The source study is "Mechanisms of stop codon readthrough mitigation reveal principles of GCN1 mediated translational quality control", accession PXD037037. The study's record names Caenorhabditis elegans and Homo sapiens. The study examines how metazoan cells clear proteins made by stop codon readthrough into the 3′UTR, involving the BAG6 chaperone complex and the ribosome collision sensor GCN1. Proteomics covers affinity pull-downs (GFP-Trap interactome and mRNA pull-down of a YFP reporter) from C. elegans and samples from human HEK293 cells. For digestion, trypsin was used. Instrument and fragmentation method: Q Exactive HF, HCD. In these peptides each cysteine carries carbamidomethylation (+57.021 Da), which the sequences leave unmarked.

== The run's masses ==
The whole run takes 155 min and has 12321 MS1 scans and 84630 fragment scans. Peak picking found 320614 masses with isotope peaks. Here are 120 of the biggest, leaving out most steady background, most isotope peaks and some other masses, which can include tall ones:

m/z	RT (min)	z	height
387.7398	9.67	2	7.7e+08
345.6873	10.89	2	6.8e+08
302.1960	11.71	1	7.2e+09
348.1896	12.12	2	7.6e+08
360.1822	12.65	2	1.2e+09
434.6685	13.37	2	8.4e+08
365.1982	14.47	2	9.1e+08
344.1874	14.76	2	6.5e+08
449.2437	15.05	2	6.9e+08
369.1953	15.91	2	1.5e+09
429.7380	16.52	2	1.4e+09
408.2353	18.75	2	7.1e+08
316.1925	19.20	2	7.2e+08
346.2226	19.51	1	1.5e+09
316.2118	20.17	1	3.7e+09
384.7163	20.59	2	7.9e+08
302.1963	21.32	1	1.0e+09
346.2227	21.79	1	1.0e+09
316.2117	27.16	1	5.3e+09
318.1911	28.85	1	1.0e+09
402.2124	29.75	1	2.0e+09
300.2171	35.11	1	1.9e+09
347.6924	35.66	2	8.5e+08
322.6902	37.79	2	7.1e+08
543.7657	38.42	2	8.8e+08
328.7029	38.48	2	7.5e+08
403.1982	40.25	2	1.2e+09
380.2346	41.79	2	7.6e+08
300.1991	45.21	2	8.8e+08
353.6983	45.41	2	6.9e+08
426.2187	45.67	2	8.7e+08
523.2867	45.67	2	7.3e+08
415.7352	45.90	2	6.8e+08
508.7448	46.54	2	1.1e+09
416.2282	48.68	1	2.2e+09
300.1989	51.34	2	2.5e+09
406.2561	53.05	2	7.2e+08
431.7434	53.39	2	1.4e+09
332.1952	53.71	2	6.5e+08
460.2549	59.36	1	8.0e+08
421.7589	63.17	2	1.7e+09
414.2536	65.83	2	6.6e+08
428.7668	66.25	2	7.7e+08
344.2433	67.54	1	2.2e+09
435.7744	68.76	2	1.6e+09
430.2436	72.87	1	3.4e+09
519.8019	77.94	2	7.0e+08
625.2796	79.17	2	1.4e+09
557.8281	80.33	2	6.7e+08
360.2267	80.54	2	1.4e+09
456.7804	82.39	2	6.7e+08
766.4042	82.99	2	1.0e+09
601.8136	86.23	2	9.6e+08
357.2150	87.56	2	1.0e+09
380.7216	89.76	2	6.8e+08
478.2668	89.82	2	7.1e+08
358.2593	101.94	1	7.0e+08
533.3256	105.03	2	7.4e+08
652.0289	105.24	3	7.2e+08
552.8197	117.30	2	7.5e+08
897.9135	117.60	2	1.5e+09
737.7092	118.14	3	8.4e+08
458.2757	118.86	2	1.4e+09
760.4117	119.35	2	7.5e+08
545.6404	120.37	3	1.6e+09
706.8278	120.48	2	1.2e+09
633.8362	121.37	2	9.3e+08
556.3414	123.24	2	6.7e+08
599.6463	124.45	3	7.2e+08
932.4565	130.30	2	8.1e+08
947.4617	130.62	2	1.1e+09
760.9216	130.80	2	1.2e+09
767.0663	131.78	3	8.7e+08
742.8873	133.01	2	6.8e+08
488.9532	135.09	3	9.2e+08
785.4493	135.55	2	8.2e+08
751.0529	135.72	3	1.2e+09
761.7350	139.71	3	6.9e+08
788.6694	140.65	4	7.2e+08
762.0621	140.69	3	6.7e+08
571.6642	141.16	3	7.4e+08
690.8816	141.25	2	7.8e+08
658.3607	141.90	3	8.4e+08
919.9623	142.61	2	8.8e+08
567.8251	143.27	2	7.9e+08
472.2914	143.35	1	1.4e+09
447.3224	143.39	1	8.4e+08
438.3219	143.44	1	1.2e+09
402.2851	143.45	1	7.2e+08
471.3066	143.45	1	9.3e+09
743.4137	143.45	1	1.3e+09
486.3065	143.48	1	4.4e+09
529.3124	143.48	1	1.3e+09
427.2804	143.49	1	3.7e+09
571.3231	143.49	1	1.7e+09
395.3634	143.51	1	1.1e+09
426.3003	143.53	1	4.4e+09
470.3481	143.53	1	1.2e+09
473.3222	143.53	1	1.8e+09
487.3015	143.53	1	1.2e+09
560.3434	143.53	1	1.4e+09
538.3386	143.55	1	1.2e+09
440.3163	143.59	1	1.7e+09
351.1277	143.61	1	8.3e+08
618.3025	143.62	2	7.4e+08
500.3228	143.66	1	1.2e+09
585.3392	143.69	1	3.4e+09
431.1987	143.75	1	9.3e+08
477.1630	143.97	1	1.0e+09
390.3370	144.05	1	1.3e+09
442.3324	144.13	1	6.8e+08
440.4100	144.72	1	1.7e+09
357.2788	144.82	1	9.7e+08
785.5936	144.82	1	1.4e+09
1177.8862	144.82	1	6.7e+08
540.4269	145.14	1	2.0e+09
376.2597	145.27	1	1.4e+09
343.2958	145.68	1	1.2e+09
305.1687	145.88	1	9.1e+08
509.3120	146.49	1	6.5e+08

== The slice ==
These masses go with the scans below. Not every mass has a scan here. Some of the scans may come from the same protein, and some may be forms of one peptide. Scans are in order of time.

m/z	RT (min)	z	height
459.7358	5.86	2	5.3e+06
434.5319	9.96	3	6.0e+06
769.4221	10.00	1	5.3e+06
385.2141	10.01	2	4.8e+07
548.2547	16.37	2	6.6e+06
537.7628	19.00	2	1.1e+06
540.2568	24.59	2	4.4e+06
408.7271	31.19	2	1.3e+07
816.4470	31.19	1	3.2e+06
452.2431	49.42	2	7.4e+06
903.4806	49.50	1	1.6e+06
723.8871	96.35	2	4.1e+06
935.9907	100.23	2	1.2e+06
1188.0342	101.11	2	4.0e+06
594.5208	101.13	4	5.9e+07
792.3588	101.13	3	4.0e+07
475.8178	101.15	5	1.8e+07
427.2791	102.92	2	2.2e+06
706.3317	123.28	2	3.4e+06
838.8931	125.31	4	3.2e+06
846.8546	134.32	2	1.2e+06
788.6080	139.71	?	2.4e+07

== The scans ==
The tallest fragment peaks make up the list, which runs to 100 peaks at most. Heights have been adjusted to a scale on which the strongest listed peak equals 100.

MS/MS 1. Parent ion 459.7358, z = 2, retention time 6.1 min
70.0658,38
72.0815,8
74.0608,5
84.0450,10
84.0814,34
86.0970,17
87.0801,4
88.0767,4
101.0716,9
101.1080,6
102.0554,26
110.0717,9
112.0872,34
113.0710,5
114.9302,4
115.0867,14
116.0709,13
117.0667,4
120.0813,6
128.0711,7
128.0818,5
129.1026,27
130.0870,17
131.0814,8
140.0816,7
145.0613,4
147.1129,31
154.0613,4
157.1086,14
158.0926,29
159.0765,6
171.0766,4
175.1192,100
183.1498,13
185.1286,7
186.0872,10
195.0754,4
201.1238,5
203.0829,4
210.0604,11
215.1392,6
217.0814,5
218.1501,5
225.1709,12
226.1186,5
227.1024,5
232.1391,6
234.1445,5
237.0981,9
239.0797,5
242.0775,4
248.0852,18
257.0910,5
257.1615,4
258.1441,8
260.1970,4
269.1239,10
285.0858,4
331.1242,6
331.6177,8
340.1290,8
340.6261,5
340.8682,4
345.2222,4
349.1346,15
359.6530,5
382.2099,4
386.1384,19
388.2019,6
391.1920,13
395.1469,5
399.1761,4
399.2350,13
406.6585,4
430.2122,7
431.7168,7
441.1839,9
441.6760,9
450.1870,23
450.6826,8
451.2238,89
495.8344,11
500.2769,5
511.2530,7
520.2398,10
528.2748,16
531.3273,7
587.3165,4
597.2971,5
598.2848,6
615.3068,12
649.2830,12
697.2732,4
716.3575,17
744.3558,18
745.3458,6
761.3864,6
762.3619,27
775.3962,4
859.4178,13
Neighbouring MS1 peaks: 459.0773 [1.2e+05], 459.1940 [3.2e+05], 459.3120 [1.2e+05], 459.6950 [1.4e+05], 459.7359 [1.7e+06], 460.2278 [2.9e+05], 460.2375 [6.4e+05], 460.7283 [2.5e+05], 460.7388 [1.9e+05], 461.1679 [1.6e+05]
Interpreted peaks:
- 175.1192: y(1)
- 391.1920: y(3)
- 520.2398: y(4)
- 649.2830: y(5)
- 762.3619: y(6)
- 399.2350: b(3)
- 528.2748: b(4)
- 615.3068: b(5)
- 744.3558: b(6)
- 157.1086: y(1)-H2O
- 158.0926: y(1)-NH3
- 745.3458: y(6)-NH3
- 382.2099: b(3)-NH3
- 511.2530: b(4)-NH3
- 597.2971: b(5)-H2O
- 598.2848: b(5)-NH3
- 587.3165: a(5)
- 716.3575: a(6)
- 451.2238: precursor-NH3^2
- 84.0450: Imm-E-H2O
- 86.0970: Imm-L/I
- 102.0554: Imm-E
- 112.0872: Imm-R-NH3
Matches:
1. RLEESER [0.99]
From: Isoform a of Allophagy receptor allo-1 (allo-1, Q9U389-2) (or a close relative)

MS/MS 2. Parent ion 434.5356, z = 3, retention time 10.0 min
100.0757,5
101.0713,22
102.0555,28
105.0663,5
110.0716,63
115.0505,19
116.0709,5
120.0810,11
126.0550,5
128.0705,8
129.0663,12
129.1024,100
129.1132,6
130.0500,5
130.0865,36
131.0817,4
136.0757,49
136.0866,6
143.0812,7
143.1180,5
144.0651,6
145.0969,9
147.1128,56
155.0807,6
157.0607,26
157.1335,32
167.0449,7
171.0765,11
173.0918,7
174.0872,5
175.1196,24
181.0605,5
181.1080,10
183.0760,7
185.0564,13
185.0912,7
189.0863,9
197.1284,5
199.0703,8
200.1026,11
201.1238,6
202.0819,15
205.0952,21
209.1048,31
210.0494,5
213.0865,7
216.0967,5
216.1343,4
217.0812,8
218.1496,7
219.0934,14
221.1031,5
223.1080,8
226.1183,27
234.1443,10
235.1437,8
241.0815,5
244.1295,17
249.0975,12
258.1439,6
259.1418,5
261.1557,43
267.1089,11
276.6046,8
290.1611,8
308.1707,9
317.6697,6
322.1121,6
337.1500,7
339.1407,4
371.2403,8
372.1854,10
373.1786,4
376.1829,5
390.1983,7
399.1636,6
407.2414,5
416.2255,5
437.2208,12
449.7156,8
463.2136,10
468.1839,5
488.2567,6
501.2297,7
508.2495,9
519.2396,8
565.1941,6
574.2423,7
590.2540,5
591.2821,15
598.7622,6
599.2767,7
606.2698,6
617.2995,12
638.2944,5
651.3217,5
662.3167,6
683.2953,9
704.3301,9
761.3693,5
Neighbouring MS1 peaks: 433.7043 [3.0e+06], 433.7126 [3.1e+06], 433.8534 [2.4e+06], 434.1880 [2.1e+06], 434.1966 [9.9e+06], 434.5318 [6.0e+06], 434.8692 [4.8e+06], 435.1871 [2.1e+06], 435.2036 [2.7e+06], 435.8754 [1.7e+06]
Interpreted peaks:
- 147.1128: y(1)
- 261.1557: y(2)
- 131.0817: y(2)^2
- 390.1983: y(3)
- 519.2396: y(4)
- 761.3693: y(6)
- 449.7156: y(7)^2
- 202.0819: b(2)
- 129.1024: y(1)-H2O
- 130.0865: y(1)-NH3
- 244.1295: y(2)-NH3
- 372.1854: y(3)-H2O
- 501.2297: y(4)-H2O
- 598.7622: y(10)-NH3^2
- 185.0564: b(2)-NH3
- 174.0872: a(2)
- 339.1407: int(SNH)
- 468.1839: int(SNHE)
- 102.0555: Imm-E
- 110.0716: Imm-H
Matches:
1. SNSNHEIEENK isolated at M+1 [0.90]
From: Isoform a of Allophagy receptor allo-1 (allo-1, Q9U389-2) (or a close relative)

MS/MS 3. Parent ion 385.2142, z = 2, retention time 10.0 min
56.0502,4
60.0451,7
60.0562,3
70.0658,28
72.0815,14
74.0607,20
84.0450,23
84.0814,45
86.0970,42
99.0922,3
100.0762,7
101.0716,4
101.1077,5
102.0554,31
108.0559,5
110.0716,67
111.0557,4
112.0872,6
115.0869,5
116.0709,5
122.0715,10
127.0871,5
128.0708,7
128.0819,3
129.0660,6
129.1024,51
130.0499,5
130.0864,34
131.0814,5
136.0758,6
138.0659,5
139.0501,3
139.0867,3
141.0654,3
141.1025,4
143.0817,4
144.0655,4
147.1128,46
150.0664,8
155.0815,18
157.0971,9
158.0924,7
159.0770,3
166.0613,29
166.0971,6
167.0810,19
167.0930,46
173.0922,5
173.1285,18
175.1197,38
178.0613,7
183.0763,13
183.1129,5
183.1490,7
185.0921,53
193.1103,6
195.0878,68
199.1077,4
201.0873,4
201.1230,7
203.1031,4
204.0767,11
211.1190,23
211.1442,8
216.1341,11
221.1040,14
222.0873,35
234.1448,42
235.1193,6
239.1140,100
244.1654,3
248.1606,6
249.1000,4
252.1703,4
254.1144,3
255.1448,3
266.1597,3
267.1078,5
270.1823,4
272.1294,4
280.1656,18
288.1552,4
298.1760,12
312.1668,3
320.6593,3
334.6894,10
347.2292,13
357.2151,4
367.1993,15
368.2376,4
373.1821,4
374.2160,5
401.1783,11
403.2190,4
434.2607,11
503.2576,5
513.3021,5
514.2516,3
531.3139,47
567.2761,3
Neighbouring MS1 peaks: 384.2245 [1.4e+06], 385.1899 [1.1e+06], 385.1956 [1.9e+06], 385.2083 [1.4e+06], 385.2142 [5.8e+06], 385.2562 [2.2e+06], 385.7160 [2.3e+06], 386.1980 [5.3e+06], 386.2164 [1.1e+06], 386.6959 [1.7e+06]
Interpreted peaks:
- 147.1128: y(1)
- 234.1448: y(2)
- 347.2292: y(3)
- 434.2607: y(4)
- 531.3139: y(5)
- 266.1597: y(5)^2
- 334.6894: y(6)^2
- 239.1140: b(2)
- 129.1024: y(1)-H2O
- 130.0864: y(1)-NH3
- 216.1341: y(2)-H2O
- 513.3021: y(5)-H2O
- 221.1040: b(2)-H2O
- 74.0607: a(1)
- 211.1190: a(2)
- 280.1656: int(PSI-H2O)
- 288.1552: int(SIS)
- 298.1760: int(PSI)
- 60.0451: Imm-S
- 70.0658: Imm-P
- 84.0814: Imm-K-NH3
- 86.0970: Imm-L/I
- 101.1077: Imm-K
- 110.0716: Imm-H
Matches:
1. THPSISK [0.99]
From: Electron transfer flavoprotein-ubiquinone oxidoreductase, mitochondrial (let-721, Q11190)

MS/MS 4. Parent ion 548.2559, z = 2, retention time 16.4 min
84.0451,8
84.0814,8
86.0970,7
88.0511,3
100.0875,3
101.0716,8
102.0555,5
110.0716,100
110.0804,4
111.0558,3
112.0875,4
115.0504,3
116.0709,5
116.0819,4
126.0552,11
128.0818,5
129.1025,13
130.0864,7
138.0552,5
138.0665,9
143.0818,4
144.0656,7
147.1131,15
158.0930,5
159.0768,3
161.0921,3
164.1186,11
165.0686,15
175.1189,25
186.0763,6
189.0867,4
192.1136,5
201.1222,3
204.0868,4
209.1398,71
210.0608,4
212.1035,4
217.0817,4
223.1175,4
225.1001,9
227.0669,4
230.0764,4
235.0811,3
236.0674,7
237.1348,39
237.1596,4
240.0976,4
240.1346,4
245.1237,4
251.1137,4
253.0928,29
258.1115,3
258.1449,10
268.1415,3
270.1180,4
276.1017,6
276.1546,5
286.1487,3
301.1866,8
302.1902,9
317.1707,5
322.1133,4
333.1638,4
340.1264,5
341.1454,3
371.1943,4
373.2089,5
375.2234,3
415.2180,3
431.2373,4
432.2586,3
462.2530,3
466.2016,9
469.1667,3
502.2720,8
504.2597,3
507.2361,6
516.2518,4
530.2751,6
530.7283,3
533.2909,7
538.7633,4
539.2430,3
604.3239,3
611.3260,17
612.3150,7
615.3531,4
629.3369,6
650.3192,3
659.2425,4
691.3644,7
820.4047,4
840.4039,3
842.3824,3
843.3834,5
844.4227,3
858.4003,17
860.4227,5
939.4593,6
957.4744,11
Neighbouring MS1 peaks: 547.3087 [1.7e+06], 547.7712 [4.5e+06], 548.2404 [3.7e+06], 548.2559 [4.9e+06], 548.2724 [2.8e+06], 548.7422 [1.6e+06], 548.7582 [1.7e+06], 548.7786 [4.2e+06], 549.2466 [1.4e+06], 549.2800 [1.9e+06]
Interpreted peaks:
- 147.1131: y(1)
- 276.1546: y(2)
- 375.2234: y(3)
- 462.2530: y(4)
- 533.2909: y(5)
- 604.3239: y(6)
- 691.3644: y(7)
- 820.4047: y(8)
- 276.1017: b(2)
- 129.1025: y(1)-H2O
- 130.0864: y(1)-NH3
- 258.1449: y(2)-H2O
- 212.1035: b(2)-CH4SO
- 341.1454: b(3)-CH4SO
- 516.2518: precursor-CH4SO^2
- 539.2430: precursor-H2O^2
- 84.0451: Imm-E-H2O
- 84.0814: Imm-K-NH3
- 101.0716: Imm-Q
- 102.0555: Imm-E
Matches:
1. M(+15.99)QESAASVEK [0.90]
From: Isoform a of Allophagy receptor allo-1 (allo-1, Q9U389-2) (or a close relative)

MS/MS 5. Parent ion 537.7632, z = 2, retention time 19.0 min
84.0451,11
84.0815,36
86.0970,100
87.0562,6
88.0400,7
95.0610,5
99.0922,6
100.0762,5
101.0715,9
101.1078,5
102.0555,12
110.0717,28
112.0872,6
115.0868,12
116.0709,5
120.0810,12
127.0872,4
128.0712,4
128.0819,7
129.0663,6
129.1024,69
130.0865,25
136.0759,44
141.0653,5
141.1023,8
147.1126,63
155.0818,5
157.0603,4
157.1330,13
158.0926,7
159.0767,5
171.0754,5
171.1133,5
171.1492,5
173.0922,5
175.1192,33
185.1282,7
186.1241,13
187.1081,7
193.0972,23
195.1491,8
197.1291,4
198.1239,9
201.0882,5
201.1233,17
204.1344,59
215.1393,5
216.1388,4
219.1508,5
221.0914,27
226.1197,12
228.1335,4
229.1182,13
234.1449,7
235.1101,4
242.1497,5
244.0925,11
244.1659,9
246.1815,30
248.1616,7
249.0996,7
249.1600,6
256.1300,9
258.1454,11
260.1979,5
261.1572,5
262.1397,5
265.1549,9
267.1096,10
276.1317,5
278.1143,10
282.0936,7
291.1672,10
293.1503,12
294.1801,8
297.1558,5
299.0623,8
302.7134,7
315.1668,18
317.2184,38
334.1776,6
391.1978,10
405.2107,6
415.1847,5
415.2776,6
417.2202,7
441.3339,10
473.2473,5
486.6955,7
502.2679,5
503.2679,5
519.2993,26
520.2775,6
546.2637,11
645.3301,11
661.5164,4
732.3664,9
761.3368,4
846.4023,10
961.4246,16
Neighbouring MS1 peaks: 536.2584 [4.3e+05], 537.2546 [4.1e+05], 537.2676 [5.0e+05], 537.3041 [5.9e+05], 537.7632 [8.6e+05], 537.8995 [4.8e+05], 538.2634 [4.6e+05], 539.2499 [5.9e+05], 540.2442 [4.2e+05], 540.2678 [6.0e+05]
Interpreted peaks:
- 175.1192: y(1)
- 417.2202: y(3)
- 546.2637: y(4)
- 645.3301: y(5)
- 732.3664: y(6)
- 846.4023: y(7)
- 961.4246: y(8)
- 229.1182: b(2)
- 158.0926: y(1)-NH3
- 201.1233: a(2)
- 315.1668: a(3)
- 84.0451: Imm-E-H2O
- 86.0970: Imm-L/I
- 87.0562: Imm-N
- 88.0400: Imm-D
- 101.0715: Imm-Q
- 102.0555: Imm-E
- 112.0872: Imm-R-NH3
Matches:
1. IDNSVEQNR [0.99]
From: Protein MAK10 homolog (natc-1, O17003)

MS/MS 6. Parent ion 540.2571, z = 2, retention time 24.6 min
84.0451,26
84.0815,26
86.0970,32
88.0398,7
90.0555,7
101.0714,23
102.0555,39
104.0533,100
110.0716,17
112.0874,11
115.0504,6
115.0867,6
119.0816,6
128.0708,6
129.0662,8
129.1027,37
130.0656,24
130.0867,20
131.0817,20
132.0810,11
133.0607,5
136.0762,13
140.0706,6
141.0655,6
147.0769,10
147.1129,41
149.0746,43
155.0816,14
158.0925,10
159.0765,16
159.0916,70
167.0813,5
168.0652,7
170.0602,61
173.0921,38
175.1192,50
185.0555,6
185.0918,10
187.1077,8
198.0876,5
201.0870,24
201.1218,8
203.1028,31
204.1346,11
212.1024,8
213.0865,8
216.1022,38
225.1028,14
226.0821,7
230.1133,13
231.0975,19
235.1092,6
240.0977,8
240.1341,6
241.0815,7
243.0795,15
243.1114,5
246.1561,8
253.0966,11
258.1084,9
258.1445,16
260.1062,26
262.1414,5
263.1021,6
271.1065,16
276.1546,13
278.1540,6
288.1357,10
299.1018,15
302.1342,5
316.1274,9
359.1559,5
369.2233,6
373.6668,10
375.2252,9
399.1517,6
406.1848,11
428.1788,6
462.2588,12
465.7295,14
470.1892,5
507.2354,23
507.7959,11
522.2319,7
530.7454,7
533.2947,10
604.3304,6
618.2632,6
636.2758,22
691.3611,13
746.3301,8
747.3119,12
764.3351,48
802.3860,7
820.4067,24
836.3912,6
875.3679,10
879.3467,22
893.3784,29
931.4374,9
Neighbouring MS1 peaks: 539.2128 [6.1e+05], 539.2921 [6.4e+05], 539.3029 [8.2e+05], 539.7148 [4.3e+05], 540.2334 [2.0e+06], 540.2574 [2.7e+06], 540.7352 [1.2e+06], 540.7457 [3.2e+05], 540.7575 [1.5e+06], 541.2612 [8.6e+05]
Relative to scan 4, this peptide measures about 16.00 Da lighter. Shared peaks include that scan's y(1), y(2), y(3), y(4), y(5), y(6), y(7) and y(8). Shifted by that mass: scan 4's b(2) to 260.1062.
Interpreted peaks:
- 147.1129: y(1)
- 276.1546: y(2)
- 375.2252: y(3)
- 462.2588: y(4)
- 533.2947: y(5)
- 604.3304: y(6)
- 691.3611: y(7)
- 820.4067: y(8)
- 260.1062: b(2)
- 618.2632: b(6)
- 129.1027: y(1)-H2O
- 130.0867: y(1)-NH3
- 258.1445: y(2)-H2O
- 802.3860: y(8)-H2O
- 931.4374: y(9)-NH3
- 465.7295: y(9)-H2O^2
- 243.0795: b(2)-NH3
- 212.1024: int(SAA-H2O)
- 230.1133: int(SAA)
- 359.1559: int(ESAA)
- 84.0451: Imm-E-H2O
- 84.0815: Imm-K-NH3
- 101.0714: Imm-Q
- 102.0555: Imm-E
- 104.0533: Imm-M
Matches:
1. MQESAASVEK [0.99]
From: Isoform a of Allophagy receptor allo-1 (allo-1, Q9U389-2) (or a close relative)

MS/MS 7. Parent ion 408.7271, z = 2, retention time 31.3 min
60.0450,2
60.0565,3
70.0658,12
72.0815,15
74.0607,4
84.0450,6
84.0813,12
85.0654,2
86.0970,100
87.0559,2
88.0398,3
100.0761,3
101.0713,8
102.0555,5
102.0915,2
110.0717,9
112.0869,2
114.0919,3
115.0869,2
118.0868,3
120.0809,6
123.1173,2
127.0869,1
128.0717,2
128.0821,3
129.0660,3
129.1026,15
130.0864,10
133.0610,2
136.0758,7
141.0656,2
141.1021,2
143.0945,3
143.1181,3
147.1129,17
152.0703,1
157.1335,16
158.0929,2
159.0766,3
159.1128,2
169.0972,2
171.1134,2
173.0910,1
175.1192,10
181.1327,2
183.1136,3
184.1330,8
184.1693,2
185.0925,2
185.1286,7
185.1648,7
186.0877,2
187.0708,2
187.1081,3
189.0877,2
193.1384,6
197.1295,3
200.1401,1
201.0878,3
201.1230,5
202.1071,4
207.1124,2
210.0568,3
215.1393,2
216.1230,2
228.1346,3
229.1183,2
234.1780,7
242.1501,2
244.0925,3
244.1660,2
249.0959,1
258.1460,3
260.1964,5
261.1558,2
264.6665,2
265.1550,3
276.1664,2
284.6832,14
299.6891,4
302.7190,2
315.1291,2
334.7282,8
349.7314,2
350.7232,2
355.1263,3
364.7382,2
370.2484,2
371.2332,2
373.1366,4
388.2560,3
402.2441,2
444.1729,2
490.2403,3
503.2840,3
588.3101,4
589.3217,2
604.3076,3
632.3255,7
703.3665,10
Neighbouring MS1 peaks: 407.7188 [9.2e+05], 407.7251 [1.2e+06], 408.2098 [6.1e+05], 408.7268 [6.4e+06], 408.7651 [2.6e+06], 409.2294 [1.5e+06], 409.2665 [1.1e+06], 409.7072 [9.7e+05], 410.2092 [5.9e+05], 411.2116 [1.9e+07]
Interpreted peaks:
- 147.1129: y(1)
- 260.1964: y(2)
- 388.2560: y(3)
- 503.2840: y(4)
- 632.3255: y(5)
- 703.3665: y(6)
- 185.1286: b(2)
- 129.1026: y(1)-H2O
- 130.0864: y(1)-NH3
- 370.2484: y(3)-H2O
- 371.2332: y(3)-NH3
- 157.1335: a(2)
- 355.1263: int(EDQ-H2O)
- 373.1366: int(EDQ)
- 444.1729: int(AEDQ)
- 84.0450: Imm-E-H2O
- 84.0813: Imm-K-NH3
- 86.0970: Imm-L/I
- 88.0398: Imm-D
- 101.0713: Imm-Q
- 102.0555: Imm-E
Matches:
1. LAEDQLK [0.95]
From: Isoform a of Allophagy receptor allo-1 (allo-1, Q9U389-2) (or a close relative)

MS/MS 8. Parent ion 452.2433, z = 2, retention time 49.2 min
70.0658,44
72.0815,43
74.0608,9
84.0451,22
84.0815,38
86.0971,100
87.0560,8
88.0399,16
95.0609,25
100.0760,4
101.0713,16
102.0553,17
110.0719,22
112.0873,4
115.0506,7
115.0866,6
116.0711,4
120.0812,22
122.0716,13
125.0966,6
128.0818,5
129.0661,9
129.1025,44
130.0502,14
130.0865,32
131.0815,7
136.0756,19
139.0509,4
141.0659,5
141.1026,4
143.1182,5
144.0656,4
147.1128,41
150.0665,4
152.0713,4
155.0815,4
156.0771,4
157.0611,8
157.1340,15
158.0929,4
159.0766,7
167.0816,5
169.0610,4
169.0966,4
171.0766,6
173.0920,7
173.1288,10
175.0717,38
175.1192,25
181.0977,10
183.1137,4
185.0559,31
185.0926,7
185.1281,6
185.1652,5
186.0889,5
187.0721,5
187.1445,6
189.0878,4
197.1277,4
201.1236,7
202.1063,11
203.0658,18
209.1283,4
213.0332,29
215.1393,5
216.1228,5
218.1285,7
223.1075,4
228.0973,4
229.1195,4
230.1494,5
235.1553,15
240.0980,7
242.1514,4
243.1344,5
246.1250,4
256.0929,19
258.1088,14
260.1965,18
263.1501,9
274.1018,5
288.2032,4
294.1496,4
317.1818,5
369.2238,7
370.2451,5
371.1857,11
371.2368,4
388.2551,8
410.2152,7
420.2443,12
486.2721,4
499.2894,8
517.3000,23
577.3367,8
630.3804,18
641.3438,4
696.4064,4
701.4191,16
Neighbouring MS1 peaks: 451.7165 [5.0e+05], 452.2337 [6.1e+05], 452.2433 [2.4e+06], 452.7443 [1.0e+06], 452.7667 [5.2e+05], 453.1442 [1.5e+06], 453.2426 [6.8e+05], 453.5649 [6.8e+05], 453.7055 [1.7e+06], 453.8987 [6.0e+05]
Interpreted peaks:
- 147.1128: y(1)
- 260.1965: y(2)
- 388.2551: y(3)
- 517.3000: y(4)
- 630.3804: y(5)
- 701.4191: y(6)
- 203.0658: b(2)
- 274.1018: b(3)
- 129.1025: y(1)-H2O
- 130.0865: y(1)-NH3
- 370.2451: y(3)-H2O
- 499.2894: y(4)-H2O
- 185.0559: b(2)-H2O
- 256.0929: b(3)-H2O
- 88.0399: a(1)
- 175.0717: a(2)
- 84.0451: Imm-E-H2O
- 84.0815: Imm-K-NH3
- 86.0971: Imm-L/I
- 101.0713: Imm-Q
- 102.0553: Imm-E
Matches:
1. DSAIEQLK [0.99]
From: Isoform a of Allophagy receptor allo-1 (allo-1, Q9U389-2) (or a close relative)

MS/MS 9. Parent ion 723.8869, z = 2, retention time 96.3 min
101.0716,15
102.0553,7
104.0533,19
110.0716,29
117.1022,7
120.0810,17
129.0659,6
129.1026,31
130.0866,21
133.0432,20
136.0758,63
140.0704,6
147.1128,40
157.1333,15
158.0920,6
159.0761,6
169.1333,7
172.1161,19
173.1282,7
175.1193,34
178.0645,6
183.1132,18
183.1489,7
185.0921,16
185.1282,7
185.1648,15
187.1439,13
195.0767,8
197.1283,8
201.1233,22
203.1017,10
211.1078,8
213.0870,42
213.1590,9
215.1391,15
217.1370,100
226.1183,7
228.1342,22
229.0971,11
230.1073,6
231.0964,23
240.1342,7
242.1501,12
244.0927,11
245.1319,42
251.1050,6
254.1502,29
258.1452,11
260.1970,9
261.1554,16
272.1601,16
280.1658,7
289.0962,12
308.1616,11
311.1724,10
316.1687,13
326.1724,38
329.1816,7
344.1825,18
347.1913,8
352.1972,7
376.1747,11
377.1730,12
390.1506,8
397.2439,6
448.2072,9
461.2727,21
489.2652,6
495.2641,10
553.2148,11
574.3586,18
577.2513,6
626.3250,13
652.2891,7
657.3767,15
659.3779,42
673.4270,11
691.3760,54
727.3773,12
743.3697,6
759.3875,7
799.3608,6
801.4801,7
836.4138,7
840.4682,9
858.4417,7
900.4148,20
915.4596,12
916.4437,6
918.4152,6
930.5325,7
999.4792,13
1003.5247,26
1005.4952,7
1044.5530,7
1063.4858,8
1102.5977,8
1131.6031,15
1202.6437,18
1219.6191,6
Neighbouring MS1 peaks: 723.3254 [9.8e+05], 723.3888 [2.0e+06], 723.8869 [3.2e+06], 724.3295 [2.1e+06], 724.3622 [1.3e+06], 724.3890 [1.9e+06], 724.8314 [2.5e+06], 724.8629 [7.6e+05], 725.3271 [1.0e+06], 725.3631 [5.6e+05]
Interpreted peaks:
- 147.1128: y(1)
- 260.1970: y(2)
- 461.2727: y(4)
- 574.3586: y(5)
- 673.4270: y(6)
- 801.4801: y(7)
- 930.5325: y(8)
- 1131.6031: y(10)
- 1202.6437: y(11)
- 245.1319: b(2)
- 316.1687: b(3)
- 129.1026: y(1)-H2O
- 130.0866: y(1)-NH3
- 217.1370: a(2)
- 254.1502: int(LAS-H2O)
- 272.1601: int(LAS)
- 101.0716: Imm-Q
- 102.0553: Imm-E
- 104.0533: Imm-M
Matches:
1. MLASNEQVINSLK [0.99]
From: Isoform a of Allophagy receptor allo-1 (allo-1, Q9U389-2)

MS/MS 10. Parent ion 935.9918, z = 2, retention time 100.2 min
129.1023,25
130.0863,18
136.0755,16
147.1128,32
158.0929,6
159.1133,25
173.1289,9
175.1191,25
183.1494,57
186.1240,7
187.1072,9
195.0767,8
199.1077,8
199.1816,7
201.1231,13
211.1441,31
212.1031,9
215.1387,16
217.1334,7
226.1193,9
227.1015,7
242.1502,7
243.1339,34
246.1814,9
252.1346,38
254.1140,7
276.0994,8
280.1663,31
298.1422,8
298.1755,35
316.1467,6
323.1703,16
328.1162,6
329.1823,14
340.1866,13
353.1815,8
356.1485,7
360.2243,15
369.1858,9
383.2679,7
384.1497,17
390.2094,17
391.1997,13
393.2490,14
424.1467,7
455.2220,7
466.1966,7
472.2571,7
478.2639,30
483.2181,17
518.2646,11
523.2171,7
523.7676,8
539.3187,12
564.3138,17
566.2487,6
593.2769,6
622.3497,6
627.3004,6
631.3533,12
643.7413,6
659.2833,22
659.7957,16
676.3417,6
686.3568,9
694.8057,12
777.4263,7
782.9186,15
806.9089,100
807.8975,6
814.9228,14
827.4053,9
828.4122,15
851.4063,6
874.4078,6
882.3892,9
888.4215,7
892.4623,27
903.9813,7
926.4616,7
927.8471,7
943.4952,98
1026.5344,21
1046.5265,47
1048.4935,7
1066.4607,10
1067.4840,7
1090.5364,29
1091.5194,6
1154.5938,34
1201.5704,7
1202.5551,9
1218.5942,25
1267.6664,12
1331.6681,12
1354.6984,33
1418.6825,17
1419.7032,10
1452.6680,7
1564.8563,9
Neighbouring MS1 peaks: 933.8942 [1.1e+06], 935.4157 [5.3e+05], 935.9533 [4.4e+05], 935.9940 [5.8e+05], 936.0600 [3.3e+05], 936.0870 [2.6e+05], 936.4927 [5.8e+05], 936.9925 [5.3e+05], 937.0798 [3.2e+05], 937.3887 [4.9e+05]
Interpreted peaks:
- 175.1191: y(1)
- 390.2094: y(3)
- 518.2646: y(4)
- 631.3533: y(5)
- 943.4952: y(8)
- 472.2571: y(8)^2
- 1090.5364: y(9)
- 1218.5942: y(10)
- 1331.6681: y(11)
- 814.9228: y(14)^2
- 243.1339: b(2)
- 340.1866: b(3)
- 158.0929: y(1)-NH3
- 926.4616: y(8)-NH3
- 1026.5344: y(9)-CH4SO
- 1154.5938: y(10)-CH4SO
- 1201.5704: y(10)-NH3
- 1354.6984: y(12)-CH4SO
- 215.1387: a(2)
- 280.1663: int(PIS-H2O)
- 298.1755: int(PIS)
- 329.1823: int(SIQ)
- 539.3187: int(PISIQ)
- 686.3568: int(PISIQM(+15.99))
Matches:
1. IEPISIQM(+15.99)PNTLQSQR [0.99]
From: Isoform a of Allophagy receptor allo-1 (allo-1, Q9U389-2) (or a close relative)

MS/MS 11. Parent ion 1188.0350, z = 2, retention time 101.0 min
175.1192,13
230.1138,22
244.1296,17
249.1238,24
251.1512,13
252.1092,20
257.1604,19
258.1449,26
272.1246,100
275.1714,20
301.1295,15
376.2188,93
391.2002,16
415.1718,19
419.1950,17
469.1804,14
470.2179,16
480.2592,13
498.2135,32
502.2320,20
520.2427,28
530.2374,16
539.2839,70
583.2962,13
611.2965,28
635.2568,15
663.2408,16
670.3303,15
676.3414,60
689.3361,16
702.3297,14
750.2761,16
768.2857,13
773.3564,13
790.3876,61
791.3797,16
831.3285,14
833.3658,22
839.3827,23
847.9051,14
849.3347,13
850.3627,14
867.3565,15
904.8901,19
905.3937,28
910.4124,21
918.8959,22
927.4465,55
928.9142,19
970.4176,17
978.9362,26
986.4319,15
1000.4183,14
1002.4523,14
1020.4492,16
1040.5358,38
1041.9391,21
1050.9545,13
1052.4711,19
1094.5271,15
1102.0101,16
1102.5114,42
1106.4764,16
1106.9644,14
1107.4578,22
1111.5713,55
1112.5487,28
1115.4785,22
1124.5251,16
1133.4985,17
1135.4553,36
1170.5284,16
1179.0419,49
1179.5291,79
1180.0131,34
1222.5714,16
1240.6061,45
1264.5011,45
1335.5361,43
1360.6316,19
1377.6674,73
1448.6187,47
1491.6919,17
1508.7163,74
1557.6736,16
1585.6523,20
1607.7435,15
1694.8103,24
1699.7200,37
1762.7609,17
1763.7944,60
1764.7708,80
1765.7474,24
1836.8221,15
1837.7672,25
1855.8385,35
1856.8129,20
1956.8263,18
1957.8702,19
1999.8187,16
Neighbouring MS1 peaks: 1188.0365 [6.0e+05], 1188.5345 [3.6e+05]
Interpreted peaks:
- 275.1714: y(2)
- 376.2188: y(3)
- 539.2839: y(4)
- 676.3414: y(5)
- 790.3876: y(6)
- 927.4465: y(7)
- 1040.5358: y(8)
- 1111.5713: y(9)
- 1240.6061: y(10)
- 1377.6674: y(11)
- 689.3361: y(11)^2
- 1508.7163: y(12)
- 1694.8103: y(14)
- 847.9051: y(14)^2
- 272.1246: b(3)
- 419.1950: b(4)
- 520.2427: b(5)
- 257.1604: y(2)-H2O
- 258.1449: y(2)-NH3
- 773.3564: y(6)-NH3
- 910.4124: y(7)-NH3
- 1094.5271: y(9)-NH3
- 1360.6316: y(11)-NH3
- 1491.6919: y(12)-NH3
- 839.3827: y(14)-NH3^2
- 1836.8221: y(15)-H2O
- 502.2320: b(5)-H2O
- 1041.9391: b(18)-NH3^2
- 244.1296: a(3)
- 391.2002: a(4)
- 1179.0419: precursor-NH3^2
- 230.1138: int(TQ)
- 249.1238: int(FT)
- 251.1512: int(LH)
- 252.1092: int(HN)
- 301.1295: int(HY)
- 415.1718: int(NHY)
- 530.2374: int(HYTQ)
Matches:
1. GDVFTCSVMHEALHNHYTQK isolated at M+1 [0.90]

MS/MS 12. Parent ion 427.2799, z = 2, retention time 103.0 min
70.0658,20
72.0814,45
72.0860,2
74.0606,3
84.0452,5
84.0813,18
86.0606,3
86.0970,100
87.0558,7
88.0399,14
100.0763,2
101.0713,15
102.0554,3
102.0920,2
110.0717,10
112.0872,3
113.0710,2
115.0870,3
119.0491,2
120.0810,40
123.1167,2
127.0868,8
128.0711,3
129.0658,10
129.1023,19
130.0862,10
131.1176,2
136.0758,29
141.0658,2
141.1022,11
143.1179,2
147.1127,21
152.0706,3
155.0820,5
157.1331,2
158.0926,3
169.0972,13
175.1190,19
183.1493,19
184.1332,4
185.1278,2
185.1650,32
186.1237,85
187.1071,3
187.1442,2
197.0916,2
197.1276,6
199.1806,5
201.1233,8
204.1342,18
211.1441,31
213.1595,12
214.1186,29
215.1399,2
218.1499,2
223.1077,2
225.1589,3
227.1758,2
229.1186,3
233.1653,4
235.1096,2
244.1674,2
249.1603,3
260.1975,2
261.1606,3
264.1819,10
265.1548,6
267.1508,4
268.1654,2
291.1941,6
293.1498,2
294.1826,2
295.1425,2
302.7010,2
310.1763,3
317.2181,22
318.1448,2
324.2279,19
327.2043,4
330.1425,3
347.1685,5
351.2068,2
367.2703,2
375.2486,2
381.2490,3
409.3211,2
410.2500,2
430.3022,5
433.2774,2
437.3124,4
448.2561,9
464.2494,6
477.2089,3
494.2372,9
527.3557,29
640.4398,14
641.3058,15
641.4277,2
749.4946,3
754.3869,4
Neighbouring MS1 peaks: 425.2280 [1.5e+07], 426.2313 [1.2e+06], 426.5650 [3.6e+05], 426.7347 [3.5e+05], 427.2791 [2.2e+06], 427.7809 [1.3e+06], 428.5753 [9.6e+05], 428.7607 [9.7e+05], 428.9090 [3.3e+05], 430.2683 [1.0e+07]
Interpreted peaks:
- 147.1127: y(1)
- 204.1342: y(2)
- 317.2181: y(3)
- 430.3022: y(4)
- 527.3557: y(5)
- 264.1819: y(5)^2
- 640.4398: y(6)
- 214.1186: b(2)
- 327.2043: b(3)
- 129.1023: y(1)-H2O
- 130.0862: y(1)-NH3
- 187.1071: y(2)-NH3
- 197.0916: b(2)-NH3
- 310.1763: b(3)-NH3
- 87.0558: a(1)
- 186.1237: a(2)
- 183.1493: int(LP-CO)
- 185.1650: int(VL-CO)
- 199.1806: int(LI-CO)
- 211.1441: int(LP)
- 213.1595: int(VL)
- 227.1758: int(LI)
- 324.2279: int(LPL)
- 381.2490: int(PLIG)
- 437.3124: int(LPLI)
- 70.0658: Imm-P
- 72.0814: Imm-V
- 84.0813: Imm-K-NH3
- 86.0970: Imm-L/I
Matches:
1. NVLPLIGK [0.99]
From: RNA polymerase-associated protein CTR9 (ctr-9, Q03560)

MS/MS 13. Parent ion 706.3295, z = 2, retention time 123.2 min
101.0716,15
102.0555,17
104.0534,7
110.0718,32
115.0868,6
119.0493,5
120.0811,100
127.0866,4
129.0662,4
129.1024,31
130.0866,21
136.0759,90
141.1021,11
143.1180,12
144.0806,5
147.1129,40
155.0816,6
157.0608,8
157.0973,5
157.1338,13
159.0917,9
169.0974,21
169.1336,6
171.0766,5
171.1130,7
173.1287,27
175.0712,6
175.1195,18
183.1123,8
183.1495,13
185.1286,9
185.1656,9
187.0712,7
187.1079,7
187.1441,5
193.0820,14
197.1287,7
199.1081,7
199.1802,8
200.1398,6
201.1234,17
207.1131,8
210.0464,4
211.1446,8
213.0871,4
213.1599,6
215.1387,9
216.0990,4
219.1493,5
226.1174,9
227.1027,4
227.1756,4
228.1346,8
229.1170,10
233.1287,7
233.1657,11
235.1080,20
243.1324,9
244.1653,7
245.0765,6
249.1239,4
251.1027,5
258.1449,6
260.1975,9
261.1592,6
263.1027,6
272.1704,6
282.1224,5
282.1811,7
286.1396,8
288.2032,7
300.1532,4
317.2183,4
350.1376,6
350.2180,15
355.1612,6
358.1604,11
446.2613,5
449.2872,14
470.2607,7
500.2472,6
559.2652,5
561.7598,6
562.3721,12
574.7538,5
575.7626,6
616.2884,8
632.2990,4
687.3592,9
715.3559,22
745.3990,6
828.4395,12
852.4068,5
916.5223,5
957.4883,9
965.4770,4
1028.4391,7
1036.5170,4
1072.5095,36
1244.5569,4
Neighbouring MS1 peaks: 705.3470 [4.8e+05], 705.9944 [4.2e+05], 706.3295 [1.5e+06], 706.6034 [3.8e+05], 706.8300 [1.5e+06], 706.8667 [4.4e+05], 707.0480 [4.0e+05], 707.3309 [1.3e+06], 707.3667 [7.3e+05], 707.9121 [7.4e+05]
Interpreted peaks:
- 193.0820: y(2)
- 559.2652: b(4)
- 616.2884: b(5)
- 715.3559: b(6)
- 828.4395: b(7)
- 957.4883: b(8)
- 1072.5095: b(9)
- 175.0712: y(2)-H2O
- 687.3592: a(6)
- 102.0555: Imm-E
- 120.0811: Imm-F
Matches:
1. CRQ(+0.98)LGVLEDFSS [0.80]
From: Isoform a of Allophagy receptor allo-1 (allo-1, Q9U389-2), if the peptide is right

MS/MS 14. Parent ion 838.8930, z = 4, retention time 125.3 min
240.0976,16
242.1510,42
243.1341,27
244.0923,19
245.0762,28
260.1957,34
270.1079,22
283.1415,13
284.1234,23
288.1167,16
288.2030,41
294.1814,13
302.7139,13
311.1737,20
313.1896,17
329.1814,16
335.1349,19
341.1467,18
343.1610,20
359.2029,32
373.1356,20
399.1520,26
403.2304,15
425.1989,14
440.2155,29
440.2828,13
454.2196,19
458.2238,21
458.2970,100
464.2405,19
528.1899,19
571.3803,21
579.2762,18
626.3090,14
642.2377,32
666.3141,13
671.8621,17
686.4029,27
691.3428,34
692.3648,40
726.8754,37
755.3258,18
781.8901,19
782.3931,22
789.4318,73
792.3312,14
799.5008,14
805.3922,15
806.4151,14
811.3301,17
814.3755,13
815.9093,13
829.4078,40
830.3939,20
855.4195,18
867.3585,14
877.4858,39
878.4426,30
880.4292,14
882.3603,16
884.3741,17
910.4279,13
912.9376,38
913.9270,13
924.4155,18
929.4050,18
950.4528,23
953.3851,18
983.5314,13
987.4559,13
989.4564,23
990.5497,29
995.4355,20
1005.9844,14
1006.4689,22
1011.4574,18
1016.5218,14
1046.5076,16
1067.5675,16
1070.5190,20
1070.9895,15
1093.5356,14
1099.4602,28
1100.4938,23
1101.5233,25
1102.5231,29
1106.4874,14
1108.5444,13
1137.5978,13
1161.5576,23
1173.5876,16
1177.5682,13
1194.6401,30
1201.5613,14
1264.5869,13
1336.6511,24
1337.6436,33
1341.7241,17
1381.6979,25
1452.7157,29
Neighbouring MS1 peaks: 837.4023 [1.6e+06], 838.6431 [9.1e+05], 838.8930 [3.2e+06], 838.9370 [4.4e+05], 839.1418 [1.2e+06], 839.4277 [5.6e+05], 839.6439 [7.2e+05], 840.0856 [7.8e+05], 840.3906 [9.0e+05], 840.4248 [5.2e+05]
Interpreted peaks:
- 260.1957: y(2)
- 458.2970: y(4)
- 571.3803: y(5)
- 686.4029: y(6)
- 799.5008: y(7)
- 1381.6979: y(13)
- 691.3428: y(13)^2
- 1452.7157: y(14)
- 726.8754: y(14)^2
- 855.4195: y(16)^2
- 912.9376: y(17)^2
- 1005.9844: y(19)^2
- 1070.5190: y(20)^2
- 242.1510: b(3)
- 329.1814: b(4)
- 458.2238: b(5)
- 626.3090: b(7)
- 1099.4602: b(11)
- 440.2828: y(4)-H2O
- 781.8901: y(15)-H2O^2
- 782.3931: y(15)-NH3^2
- 311.1737: b(4)-H2O
- 440.2155: b(5)-H2O
- 270.1079: int(ASE-H2O)
- 284.1234: int(PAD)
- 288.1167: int(ASE)
- 373.1356: int(DEQ)
- 399.1520: int(PADD)
- 528.1899: int(PADDE)
- 642.2377: int(PADDEN)
Matches:
1. AVASEPADDENLESVDEQAGGDESHIDIPTLK isolated at M+1 [0.99]
From: Pumilio domain-containing protein 12 (puf-12, Q09622)

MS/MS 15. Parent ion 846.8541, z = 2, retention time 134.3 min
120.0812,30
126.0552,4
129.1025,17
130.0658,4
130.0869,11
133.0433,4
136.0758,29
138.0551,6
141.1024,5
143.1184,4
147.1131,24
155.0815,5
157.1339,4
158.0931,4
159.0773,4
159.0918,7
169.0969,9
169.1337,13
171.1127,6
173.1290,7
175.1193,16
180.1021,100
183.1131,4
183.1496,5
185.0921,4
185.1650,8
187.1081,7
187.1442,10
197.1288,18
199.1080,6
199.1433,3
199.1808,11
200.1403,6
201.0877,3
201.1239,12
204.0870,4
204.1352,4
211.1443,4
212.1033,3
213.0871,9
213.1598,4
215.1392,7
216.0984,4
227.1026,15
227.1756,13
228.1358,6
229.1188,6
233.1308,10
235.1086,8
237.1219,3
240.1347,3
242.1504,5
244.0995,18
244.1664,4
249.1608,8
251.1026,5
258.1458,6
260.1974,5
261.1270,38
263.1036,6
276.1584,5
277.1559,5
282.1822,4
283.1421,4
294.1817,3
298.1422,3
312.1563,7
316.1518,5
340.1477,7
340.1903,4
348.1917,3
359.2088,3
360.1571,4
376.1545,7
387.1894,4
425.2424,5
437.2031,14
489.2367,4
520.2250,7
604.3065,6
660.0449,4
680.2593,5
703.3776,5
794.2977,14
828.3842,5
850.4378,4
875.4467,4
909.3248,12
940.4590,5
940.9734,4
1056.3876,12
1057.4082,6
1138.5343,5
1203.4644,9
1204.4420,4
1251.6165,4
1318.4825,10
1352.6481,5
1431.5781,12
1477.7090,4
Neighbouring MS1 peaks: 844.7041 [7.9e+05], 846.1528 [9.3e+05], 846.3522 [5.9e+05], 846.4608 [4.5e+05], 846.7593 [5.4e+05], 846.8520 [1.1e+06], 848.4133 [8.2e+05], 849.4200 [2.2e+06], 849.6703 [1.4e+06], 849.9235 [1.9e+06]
Interpreted peaks:
- 147.1131: y(1)
- 276.1584: y(2)
- 520.2250: y(4)
- 680.2593: y(5)
- 794.2977: y(6)
- 909.3248: y(7)
- 1056.3876: y(8)
- 1203.4644: y(9)
- 1318.4825: y(10)
- 1431.5781: y(11)
- 261.1270: b(2)
- 489.2367: b(4)
- 129.1025: y(1)-H2O
- 130.0869: y(1)-NH3
- 258.1458: y(2)-H2O
- 387.1894: y(3)-H2O
- 197.1288: b(2)-CH4SO
- 425.2424: b(4)-CH4SO
- 233.1308: a(2)
- 376.1545: int(M(+15.99)LD)
- 120.0812: Imm-F
- 133.0433: Imm-C(cam)
Matches:
1. LM(+15.99)LDFFDNCDEEK isolated at M+1 [0.99]
From: Pumilio domain-containing protein 12 (puf-12, Q09622)

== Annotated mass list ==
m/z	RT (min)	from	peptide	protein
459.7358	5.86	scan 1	RLEESER	allo-1 (or a close relative)
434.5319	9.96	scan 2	SNSNHEIEENK isolated at M+1	allo-1 (or a close relative)
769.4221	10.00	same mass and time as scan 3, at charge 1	THPSISK	let-721
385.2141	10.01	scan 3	THPSISK	let-721
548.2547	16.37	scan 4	M(+15.99)QESAASVEK	allo-1 (or a close relative)
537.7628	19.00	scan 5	IDNSVEQNR	natc-1
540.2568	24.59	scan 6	MQESAASVEK	allo-1 (or a close relative)
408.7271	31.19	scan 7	LAEDQLK	allo-1 (or a close relative)
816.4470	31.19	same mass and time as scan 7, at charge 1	LAEDQLK	allo-1 (or a close relative)
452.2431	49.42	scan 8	DSAIEQLK	allo-1 (or a close relative)
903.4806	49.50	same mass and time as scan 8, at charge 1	DSAIEQLK	allo-1 (or a close relative)
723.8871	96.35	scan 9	MLASNEQVINSLK	allo-1
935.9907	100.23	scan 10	IEPISIQM(+15.99)PNTLQSQR	allo-1 (or a close relative)
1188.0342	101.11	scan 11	GDVFTCSVMHEALHNHYTQK isolated at M+1	-
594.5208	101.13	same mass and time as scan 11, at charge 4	GDVFTCSVMHEALHNHYTQK isolated at M+1	-
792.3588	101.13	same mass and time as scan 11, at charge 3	GDVFTCSVMHEALHNHYTQK isolated at M+1	-
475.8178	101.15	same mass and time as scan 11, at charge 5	GDVFTCSVMHEALHNHYTQK isolated at M+1	-
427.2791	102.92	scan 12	NVLPLIGK	ctr-9
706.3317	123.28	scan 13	CRQ(+0.98)LGVLEDFSS (uncertain)	allo-1, if the peptide is right
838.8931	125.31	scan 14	AVASEPADDENLESVDEQAGGDESHIDIPTLK isolated at M+1	puf-12
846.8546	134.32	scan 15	LM(+15.99)LDFFDNCDEEK isolated at M+1	puf-12
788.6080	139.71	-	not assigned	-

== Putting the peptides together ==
- Scans 1, 2, 4, 6, 7, 8, 9 and 10: 7 peptides of Isoform a of Allophagy receptor allo-1 (allo-1, Q9U389-2). These scans cover residues 38-53, 171-181, 198-207, 213-220, 273-279, 282-288 and 362-374 of its 388 residues. 6 of the peptides could also come from a close relative. Scan 13 may belong here too.
- Scans 14 and 15: 2 peptides of Pumilio domain-containing protein 12 (puf-12, Q09622). These scans cover residues 174-205 and 442-454 of its 766 residues.